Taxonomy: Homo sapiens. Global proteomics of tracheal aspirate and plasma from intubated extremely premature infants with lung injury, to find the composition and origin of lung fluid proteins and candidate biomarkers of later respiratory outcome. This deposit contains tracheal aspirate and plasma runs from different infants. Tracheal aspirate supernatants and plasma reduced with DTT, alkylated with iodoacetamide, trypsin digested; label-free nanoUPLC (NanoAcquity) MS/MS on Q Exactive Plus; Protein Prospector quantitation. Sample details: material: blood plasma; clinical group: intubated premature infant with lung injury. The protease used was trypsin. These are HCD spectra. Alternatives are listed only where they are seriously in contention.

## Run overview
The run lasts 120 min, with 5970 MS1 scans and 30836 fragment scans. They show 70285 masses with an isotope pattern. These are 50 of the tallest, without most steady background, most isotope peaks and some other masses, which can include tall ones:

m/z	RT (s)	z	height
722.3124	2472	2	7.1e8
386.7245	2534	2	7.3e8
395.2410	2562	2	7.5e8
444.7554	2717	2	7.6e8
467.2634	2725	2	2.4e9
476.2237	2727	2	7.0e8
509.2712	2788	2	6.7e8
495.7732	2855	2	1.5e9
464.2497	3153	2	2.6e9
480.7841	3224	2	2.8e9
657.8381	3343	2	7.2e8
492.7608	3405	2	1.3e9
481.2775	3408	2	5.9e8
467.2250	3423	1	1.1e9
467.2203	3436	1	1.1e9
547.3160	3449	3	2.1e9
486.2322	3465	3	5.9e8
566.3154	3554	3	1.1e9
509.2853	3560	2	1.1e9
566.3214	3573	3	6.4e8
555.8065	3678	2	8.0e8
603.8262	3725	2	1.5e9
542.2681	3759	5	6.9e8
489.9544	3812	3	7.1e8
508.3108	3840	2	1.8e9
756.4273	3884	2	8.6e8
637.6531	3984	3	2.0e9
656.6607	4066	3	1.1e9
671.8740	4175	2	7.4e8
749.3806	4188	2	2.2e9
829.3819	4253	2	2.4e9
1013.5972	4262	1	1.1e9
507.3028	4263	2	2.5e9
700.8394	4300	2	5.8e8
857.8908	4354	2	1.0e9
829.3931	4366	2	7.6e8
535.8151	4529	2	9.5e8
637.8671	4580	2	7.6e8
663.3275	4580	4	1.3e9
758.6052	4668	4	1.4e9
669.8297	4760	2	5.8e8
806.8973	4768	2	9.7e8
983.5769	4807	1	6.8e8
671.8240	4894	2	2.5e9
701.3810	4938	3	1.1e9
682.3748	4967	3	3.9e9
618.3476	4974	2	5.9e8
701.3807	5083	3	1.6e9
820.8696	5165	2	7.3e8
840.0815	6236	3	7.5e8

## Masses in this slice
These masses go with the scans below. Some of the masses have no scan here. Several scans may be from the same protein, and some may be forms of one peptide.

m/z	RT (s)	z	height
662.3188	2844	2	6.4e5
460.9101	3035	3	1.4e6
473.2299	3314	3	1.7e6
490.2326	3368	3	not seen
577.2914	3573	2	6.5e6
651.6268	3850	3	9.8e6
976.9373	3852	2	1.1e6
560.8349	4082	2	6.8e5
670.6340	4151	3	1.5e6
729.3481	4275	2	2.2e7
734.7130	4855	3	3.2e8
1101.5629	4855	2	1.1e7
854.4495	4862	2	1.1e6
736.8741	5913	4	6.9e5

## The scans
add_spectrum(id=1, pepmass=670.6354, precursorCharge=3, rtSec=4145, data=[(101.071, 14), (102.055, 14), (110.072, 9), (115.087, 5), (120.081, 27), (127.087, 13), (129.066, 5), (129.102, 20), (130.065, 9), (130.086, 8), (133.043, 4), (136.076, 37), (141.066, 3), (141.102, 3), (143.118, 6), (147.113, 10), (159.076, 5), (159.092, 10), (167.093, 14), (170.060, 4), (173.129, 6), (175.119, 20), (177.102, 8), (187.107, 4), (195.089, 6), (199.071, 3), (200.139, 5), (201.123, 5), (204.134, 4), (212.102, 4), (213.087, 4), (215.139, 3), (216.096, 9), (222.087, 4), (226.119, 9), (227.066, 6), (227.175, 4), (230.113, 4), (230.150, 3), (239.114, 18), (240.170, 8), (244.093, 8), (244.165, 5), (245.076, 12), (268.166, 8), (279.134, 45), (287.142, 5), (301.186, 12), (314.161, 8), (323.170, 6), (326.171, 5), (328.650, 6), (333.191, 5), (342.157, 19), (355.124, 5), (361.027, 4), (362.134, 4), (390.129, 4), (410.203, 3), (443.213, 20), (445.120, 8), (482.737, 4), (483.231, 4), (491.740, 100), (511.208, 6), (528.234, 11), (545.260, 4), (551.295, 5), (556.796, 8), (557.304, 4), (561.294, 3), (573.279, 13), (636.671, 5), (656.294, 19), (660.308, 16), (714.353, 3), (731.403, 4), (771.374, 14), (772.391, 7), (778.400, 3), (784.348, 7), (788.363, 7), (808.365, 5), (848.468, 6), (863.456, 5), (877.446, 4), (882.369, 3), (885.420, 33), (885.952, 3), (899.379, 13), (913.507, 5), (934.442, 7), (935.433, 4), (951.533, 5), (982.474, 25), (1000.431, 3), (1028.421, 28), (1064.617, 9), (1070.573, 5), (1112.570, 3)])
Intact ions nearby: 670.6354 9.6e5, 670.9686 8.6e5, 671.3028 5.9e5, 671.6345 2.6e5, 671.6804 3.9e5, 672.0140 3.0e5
Peak annotations: y1+ (175.119), y4+ (573.279), y4++ (287.142), y5+ (660.308), y6+ (788.363), y7+ (885.420), y7++ (443.213), y8+ (982.474), y8++ (491.740), b1+ (195.089), b2+ (342.157), b3+ (528.234), b4+ (656.294), b4++ (328.650), b5+ (784.348), b6+ (899.379), b7+ (1028.421), y8-H2O++ (482.737), y8-NH3++ (483.231), a1+ (167.093), a2+ (314.161), a7+ (1000.431), QS internal (216.096), PQ internal (226.119), DE-H2O internal (227.066), QD internal (244.093), DE internal (245.076), PPQ internal (323.170), PPQS internal (410.203), imm. Q (101.071), imm. E (102.055), imm. H (110.072), imm. F (120.081), imm. W (159.092)
Best hit: [Carbamidomethyl]-HFWQQDEPPQSPWDR [possible]; or H[Carbamidomethyl]FWQQDEPPQSPWDR [possible]
From: Apolipoprotein A-I (APOA1, P02647)

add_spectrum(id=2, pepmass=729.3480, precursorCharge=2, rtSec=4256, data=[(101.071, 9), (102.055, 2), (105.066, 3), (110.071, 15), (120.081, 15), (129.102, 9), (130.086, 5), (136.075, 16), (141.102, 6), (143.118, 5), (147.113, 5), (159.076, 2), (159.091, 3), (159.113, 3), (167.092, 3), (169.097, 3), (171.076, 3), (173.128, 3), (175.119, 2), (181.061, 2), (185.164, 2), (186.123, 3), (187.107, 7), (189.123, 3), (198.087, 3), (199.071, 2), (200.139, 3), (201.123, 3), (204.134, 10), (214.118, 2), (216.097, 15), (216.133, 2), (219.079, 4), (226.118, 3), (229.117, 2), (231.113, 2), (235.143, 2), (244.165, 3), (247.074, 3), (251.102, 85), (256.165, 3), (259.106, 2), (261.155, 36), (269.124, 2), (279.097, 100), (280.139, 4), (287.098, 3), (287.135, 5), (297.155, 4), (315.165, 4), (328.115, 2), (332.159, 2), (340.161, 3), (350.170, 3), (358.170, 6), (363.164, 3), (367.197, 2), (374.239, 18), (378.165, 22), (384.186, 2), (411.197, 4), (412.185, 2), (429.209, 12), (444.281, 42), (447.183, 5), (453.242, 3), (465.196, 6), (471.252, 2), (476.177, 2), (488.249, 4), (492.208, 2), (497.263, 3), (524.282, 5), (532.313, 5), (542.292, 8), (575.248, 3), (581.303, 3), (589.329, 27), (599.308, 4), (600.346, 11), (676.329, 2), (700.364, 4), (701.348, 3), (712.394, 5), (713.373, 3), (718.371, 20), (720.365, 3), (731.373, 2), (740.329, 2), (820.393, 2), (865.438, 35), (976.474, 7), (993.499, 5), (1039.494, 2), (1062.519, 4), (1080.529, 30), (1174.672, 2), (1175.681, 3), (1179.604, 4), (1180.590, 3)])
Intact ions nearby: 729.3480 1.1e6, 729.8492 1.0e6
Peak annotations: no ion series assigned
Best hit: none found

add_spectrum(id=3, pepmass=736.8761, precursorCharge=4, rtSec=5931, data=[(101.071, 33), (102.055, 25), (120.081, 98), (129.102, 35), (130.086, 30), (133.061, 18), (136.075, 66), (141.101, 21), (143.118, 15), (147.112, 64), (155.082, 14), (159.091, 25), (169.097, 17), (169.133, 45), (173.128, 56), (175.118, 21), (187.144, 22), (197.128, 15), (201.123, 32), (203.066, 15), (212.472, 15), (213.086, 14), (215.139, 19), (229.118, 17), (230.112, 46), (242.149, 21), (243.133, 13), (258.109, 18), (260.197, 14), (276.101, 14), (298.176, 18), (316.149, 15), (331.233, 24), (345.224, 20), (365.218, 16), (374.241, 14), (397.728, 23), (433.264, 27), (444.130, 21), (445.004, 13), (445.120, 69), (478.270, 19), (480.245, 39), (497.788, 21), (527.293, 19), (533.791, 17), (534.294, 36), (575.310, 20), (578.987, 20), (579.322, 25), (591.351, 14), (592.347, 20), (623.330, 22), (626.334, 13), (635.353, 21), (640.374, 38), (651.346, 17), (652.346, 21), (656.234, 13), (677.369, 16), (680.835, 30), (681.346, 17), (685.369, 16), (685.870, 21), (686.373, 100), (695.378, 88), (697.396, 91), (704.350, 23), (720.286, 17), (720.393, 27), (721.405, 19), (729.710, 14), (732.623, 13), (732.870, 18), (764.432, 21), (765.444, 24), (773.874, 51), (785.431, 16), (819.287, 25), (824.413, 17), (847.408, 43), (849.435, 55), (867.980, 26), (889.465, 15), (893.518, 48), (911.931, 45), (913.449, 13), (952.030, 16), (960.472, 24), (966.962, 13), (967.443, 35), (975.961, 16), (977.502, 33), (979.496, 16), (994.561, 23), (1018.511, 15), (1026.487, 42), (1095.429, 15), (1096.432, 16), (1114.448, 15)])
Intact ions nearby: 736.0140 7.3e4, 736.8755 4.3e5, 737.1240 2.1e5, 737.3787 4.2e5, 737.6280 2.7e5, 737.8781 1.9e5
Peak annotations: y1+ (175.118), y3+ (345.224), y5+ (575.310), y6+ (704.350), y7+ (889.465), y8+ (1018.511), y10++ (623.330), y11++ (680.835), y12++ (773.874), y13++ (847.408), y14++ (911.931), y15++ (975.961), y16++ (1026.487), b4+ (527.293), b5+ (640.374), b6+ (697.396), b7++ (397.728), b8+ (893.518), b9+ (994.561), b9++ (497.788), b11++ (626.334), b20+++ (824.413), y15-H2O++ (966.962), y15-NH3++ (967.443), precursor-NH3++++ (732.623), PVT internal (298.176), imm. Q (101.071), imm. E (102.055), imm. F (120.081), imm. W (159.091), precursor-NH3++++ 13C (732.870)
Best hit: LREQLGPVTQEFWDNLEK[Carbamidomethyl]ETEGLR [likely]; or LREQLGPVTQEFWDNLEKE[Carbamidomethyl]TEGLR [unlikely]; or LREQLGPVTQEFWDNLE[Carbamidomethyl]KETEGLR [unlikely]
From: Apolipoprotein A-I (APOA1, P02647)

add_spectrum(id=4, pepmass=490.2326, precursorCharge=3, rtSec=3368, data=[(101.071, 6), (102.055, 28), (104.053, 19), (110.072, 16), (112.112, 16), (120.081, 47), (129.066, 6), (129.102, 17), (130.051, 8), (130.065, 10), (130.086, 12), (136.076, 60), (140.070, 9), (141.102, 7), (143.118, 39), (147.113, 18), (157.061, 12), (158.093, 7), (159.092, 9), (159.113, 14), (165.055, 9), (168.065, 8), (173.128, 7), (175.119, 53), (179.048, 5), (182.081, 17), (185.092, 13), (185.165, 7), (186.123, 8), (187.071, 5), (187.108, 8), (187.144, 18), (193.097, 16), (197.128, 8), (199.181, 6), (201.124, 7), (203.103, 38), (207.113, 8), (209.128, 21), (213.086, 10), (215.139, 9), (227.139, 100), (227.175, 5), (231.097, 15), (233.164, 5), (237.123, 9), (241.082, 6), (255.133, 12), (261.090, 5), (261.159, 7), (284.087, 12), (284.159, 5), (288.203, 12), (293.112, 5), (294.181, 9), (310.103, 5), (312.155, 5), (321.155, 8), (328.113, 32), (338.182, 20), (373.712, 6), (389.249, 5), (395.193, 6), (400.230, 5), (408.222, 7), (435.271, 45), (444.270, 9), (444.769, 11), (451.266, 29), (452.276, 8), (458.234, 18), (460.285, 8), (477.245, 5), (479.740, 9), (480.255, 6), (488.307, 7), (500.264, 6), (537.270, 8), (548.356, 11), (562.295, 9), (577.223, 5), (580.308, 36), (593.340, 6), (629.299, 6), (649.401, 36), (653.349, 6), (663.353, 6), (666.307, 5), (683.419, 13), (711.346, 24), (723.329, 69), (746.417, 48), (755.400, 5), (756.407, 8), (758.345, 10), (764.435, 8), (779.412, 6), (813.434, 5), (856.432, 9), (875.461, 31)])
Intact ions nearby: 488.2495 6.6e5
Peak annotations: y1+ (175.119), y2+ (338.182), y3+ (451.266), y4+ (580.308), y5+ (711.346), b1+ (186.123), b3+ (500.264), b4+ (629.299), b5+ (758.345), y1-NH3+ (158.093), y2-NH3+ (321.155), y4-H2O+ (562.295), imm. Q (101.071), imm. E (102.055), imm. M (104.053), imm. Y (136.076), imm. W (159.092)
Best hit: [Carbamidomethyl]-KWQEEMELYR [possible]; or K[Carbamidomethyl]WQEEMELYR [unlikely]
From: Apolipoprotein A-I (APOA1, P02647), if the peptide is right

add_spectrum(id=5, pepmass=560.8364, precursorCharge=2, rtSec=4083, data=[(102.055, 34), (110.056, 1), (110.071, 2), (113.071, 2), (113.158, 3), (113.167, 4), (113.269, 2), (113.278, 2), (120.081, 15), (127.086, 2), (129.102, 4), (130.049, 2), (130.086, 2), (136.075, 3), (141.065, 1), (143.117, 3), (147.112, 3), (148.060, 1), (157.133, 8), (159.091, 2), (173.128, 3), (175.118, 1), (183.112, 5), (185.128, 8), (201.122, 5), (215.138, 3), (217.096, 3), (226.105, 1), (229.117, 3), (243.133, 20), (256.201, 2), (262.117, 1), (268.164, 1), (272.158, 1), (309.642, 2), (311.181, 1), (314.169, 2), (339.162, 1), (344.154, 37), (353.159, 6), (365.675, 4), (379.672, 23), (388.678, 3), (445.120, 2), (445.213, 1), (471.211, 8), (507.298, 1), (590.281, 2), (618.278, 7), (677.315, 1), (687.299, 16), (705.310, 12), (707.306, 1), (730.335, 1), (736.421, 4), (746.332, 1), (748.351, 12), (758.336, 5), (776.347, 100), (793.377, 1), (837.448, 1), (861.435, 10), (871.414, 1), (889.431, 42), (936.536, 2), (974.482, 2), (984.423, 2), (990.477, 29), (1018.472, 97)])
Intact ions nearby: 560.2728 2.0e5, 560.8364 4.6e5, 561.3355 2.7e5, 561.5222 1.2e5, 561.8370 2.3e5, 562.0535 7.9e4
Peak annotations: no ion series assigned
Best hit: none found

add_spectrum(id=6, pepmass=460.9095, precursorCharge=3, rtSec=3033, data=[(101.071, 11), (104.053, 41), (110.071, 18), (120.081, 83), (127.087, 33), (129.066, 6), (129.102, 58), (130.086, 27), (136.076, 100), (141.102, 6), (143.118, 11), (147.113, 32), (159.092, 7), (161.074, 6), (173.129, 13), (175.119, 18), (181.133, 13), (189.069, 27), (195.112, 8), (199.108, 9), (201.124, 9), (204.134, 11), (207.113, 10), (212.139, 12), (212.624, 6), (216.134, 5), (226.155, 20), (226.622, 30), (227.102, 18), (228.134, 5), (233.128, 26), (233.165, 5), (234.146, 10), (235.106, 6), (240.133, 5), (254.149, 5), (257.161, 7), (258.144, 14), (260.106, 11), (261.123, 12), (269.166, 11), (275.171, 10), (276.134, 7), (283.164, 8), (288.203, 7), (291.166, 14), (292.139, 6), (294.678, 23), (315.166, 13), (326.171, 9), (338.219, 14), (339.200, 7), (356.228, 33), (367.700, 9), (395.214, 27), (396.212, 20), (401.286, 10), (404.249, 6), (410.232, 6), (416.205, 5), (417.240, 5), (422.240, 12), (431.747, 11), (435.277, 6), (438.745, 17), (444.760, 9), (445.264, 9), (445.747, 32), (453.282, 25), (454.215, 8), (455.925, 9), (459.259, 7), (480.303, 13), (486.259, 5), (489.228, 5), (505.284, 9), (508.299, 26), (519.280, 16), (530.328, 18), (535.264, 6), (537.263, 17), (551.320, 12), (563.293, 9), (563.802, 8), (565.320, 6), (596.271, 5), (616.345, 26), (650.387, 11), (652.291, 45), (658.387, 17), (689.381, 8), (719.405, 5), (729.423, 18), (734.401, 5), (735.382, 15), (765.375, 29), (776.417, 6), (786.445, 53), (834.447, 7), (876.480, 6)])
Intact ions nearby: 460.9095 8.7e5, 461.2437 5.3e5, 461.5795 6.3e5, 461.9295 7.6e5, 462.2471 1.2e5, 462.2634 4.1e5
Peak annotations: y1+ (147.113), y2+ (275.171), y3+ (422.240), y4+ (537.263), y5+ (652.291), y6+ (765.375), b3+ (356.228), b4+ (453.282), b5+ (616.345), b6+ (729.423), y1-H2O+ (129.102), y1-NH3+ (130.086), y2-H2O+ (257.161), y2-NH3+ (258.144), b3-H2O+ (338.219), b3-NH3+ (339.200), imm. Q (101.071), imm. F (120.081), imm. Y (136.076)
Best hit: KVQPYLDDFQK [confident]
From: Apolipoprotein A-I (APOA1, P02647)

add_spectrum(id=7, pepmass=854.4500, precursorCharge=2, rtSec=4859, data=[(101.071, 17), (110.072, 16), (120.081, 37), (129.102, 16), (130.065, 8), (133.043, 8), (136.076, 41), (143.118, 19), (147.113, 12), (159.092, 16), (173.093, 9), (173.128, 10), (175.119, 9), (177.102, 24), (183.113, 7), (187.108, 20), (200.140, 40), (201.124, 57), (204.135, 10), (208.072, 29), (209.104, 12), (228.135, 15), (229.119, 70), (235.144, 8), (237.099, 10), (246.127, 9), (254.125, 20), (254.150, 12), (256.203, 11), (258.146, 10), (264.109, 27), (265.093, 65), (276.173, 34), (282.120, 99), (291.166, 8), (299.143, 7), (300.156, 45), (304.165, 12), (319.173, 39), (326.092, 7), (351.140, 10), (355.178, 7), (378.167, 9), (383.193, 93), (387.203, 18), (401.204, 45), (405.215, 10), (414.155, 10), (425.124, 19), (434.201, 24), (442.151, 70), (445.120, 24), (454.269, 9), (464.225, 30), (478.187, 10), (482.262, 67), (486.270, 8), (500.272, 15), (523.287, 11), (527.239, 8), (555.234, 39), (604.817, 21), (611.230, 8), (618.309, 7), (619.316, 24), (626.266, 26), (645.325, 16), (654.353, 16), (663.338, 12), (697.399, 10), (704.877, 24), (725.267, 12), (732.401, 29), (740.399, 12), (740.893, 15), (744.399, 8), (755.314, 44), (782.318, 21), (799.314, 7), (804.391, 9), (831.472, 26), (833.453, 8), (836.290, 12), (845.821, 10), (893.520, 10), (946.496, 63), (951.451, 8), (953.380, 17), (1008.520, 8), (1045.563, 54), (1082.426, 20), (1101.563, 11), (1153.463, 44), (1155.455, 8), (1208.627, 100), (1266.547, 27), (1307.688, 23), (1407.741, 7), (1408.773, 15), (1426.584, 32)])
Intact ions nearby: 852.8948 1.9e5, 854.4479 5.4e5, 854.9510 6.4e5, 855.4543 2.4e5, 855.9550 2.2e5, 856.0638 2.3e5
Peak annotations: y1+ (175.119), y3+ (319.173), y4+ (434.201), y5+ (619.316), y6+ (732.401), y7+ (831.472), y8+ (946.496), y9+ (1045.563), y9++ (523.287), y10+ (1208.627), y10++ (604.817), y11+ (1307.688), y11++ (654.353), y12++ (704.877), y13++ (740.399), b2+ (229.119), b3+ (300.156), b4+ (401.204), b5+ (500.272), b6+ (663.338), b4-H2O+ (383.193), b5-H2O+ (482.262), b6-H2O+ (645.325), b7-H2O+ (744.399), a2+ (201.124), AT internal (173.093), YVD internal (378.167), imm. Y (136.076), y13++ 13C (740.893)
Best hit: DLATVYVDVLK[Carbamidomethyl]DSGR [likely]
From: Apolipoprotein A-I (APOA1, P02647), if the peptide is right

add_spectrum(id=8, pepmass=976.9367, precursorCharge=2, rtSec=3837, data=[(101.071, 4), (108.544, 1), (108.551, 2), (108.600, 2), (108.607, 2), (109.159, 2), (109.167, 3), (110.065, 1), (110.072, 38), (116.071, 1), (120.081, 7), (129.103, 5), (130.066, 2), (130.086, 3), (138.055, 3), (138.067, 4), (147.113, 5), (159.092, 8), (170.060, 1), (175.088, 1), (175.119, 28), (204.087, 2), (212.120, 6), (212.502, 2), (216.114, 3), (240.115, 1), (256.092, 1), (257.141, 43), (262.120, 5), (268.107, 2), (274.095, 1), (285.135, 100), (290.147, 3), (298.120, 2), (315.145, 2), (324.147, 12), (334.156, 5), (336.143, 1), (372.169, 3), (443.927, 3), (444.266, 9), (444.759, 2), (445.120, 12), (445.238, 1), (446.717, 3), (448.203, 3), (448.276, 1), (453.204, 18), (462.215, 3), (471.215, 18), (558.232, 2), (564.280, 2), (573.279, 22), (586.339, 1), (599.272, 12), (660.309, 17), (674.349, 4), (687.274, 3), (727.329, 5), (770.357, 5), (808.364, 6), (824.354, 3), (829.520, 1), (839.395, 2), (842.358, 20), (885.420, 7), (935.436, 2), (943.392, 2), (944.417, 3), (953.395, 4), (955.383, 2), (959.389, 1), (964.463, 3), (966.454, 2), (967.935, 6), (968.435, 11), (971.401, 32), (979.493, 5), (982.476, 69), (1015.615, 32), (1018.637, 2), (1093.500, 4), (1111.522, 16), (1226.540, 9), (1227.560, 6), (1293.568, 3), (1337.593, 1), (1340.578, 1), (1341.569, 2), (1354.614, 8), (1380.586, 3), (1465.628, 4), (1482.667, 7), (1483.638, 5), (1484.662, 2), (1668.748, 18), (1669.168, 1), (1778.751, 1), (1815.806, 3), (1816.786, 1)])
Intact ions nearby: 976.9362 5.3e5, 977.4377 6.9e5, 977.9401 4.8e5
Peak annotations: y1+ (175.119), y2+ (290.147), y4+ (573.279), y5+ (660.309), y7+ (885.420), y8+ (982.476), y9+ (1111.522), y10+ (1226.540), y11+ (1354.614), y12+ (1482.667), y13+ (1668.748), y14+ (1815.806), b2+ (285.135), b3+ (471.215), b4+ (599.272), b5+ (727.329), b6+ (842.358), b7+ (971.401), b10+ (1293.568), b11+ (1380.586), b14+ (1778.751), y6-H2O+ (770.357), y8-H2O+ (964.463), y9-H2O+ (1093.500), y11-NH3+ (1337.593), y12-NH3+ (1465.628), b3-H2O+ (453.204), b6-H2O+ (824.354), b7-H2O+ (953.395), a2+ (257.141), precursor-H2O++ (967.935), precursor-NH3++ (968.435), WQ internal (315.145), FW internal (334.156), FWQ internal (462.215), WQQD internal (558.232), imm. Q (101.071), imm. H (110.072), imm. F (120.081), imm. W (159.092)
Best hit: HFWQQDEPPQSPWDR [confident]
From: Apolipoprotein A-I (APOA1, P02647)

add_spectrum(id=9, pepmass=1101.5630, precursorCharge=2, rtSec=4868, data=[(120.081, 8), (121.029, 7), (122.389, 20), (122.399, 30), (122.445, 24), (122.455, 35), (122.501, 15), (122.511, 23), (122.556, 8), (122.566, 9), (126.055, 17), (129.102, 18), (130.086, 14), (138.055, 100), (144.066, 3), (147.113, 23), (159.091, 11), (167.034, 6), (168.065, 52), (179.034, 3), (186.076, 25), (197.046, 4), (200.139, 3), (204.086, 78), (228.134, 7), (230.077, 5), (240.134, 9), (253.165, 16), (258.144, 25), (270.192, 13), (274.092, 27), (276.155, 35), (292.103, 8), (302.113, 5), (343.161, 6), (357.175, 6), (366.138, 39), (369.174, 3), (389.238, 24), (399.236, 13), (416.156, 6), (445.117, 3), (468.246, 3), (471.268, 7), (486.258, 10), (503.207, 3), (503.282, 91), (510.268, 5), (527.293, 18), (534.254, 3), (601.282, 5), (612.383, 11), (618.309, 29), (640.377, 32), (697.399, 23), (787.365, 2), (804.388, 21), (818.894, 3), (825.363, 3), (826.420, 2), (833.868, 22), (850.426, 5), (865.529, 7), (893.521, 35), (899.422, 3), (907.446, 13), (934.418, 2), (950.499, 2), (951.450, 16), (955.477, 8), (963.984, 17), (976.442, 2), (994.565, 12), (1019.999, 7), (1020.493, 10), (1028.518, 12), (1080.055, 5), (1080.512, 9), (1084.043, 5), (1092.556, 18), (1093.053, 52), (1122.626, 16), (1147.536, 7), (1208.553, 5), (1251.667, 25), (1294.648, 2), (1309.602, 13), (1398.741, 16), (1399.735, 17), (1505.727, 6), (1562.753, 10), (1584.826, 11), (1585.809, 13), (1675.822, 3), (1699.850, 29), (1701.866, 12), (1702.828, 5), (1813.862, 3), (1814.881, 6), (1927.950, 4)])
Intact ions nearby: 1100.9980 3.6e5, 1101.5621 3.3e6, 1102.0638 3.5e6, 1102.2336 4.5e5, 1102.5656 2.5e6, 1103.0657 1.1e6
Peak annotations: y1+ (147.113), y2+ (276.155), y3+ (389.238), y4+ (503.282), y5+ (618.309), y6+ (804.388), y7+ (951.450), y9+ (1208.553), y10+ (1309.602), y12+ (1505.727), y13+ (1562.753), y14+ (1675.822), b2+ (270.192), b3+ (399.236), b4+ (527.293), b5+ (640.377), b6+ (697.399), b8+ (893.521), b9+ (994.565), b10+ (1122.626), b11+ (1251.667), b12+ (1398.741), b13+ (1584.826), b14+ (1699.850), b14++ (850.426), b15++ (907.446), b16++ (963.984), b17++ (1028.518), y1-H2O+ (129.102), y1-NH3+ (130.086), y2-H2O+ (258.144), y4-NH3+ (486.258), y5-NH3+ (601.282), y6-NH3+ (787.365), b2-NH3+ (253.165), b4-NH3+ (510.268), b16-NH3++ (955.477), b17-NH3++ (1019.999), a5+ (612.383), a8+ (865.529), precursor-H2O++ (1092.556), precursor-NH3++ (1093.053), NL-CO internal (200.139), NL internal (228.134), DN internal (230.077), WD internal (302.113), DNL internal (343.161), NLE internal (357.175), WDN internal (416.156), imm. F (120.081), imm. W (159.091), b17-NH3++ 13C (1020.493), b12+ 13C (1399.735)
Best hit: LREQLGPVTQEFWDNLEK [confident]
From: Apolipoprotein A-I (APOA1, P02647)

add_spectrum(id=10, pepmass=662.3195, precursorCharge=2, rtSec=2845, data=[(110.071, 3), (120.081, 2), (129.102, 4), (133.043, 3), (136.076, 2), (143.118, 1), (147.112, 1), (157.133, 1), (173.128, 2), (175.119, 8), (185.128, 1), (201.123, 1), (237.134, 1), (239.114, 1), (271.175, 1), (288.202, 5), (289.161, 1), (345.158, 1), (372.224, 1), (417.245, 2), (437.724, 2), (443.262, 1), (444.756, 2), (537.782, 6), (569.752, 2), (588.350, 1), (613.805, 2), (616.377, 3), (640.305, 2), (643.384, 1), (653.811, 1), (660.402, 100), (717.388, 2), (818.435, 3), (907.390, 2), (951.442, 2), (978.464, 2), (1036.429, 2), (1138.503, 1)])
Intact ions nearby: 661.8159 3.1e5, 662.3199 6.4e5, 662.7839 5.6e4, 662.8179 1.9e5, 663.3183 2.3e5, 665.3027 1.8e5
Peak annotations: y1+ (175.119), y2+ (288.202), y3+ (417.245), b2+ (239.114), b8+ (907.390), b9+ (1036.429), y2-NH3+ (271.175), imm. H (110.071), imm. Y (136.076)
Best hit: THLAPYSDELR, carrying a sodium ion in place of a proton (+21.982 Da) at an undetermined site [possible]
From: Apolipoprotein A-I (APOA1, P02647), if the peptide is right

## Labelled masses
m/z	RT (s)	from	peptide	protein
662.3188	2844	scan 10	THLAPYSDELR + a sodium ion in place of a proton (+21.982 Da) (site open) (only a guess)	APOA1, if the peptide is right
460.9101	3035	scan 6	KVQPYLDDFQK	APOA1
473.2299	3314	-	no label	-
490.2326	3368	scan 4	[Carbamidomethyl]-KWQEEMELYR (only a guess)	APOA1, if the peptide is right
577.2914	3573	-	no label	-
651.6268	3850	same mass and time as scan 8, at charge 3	HFWQQDEPPQSPWDR	APOA1
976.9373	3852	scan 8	HFWQQDEPPQSPWDR	APOA1
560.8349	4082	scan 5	no label	-
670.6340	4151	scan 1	[Carbamidomethyl]-HFWQQDEPPQSPWDR (site uncertain)	APOA1
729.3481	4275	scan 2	no label	-
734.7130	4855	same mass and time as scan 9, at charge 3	LREQLGPVTQEFWDNLEK	APOA1
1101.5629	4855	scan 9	LREQLGPVTQEFWDNLEK	APOA1
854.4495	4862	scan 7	DLATVYVDVLK[Carbamidomethyl]DSGR (uncertain)	APOA1, if the peptide is right
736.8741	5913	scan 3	LREQLGPVTQEFWDNLEK[Carbamidomethyl]ETEGLR (site uncertain)	APOA1

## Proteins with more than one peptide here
- Scans 1, 3, 6, 8 and 9: 4 peptides of Apolipoprotein A-I (APOA1, P02647). These scans cover residues 20-34, 84-107 and 120-130 of its 267 residues. Scans 4, 7 and 10 may belong here too.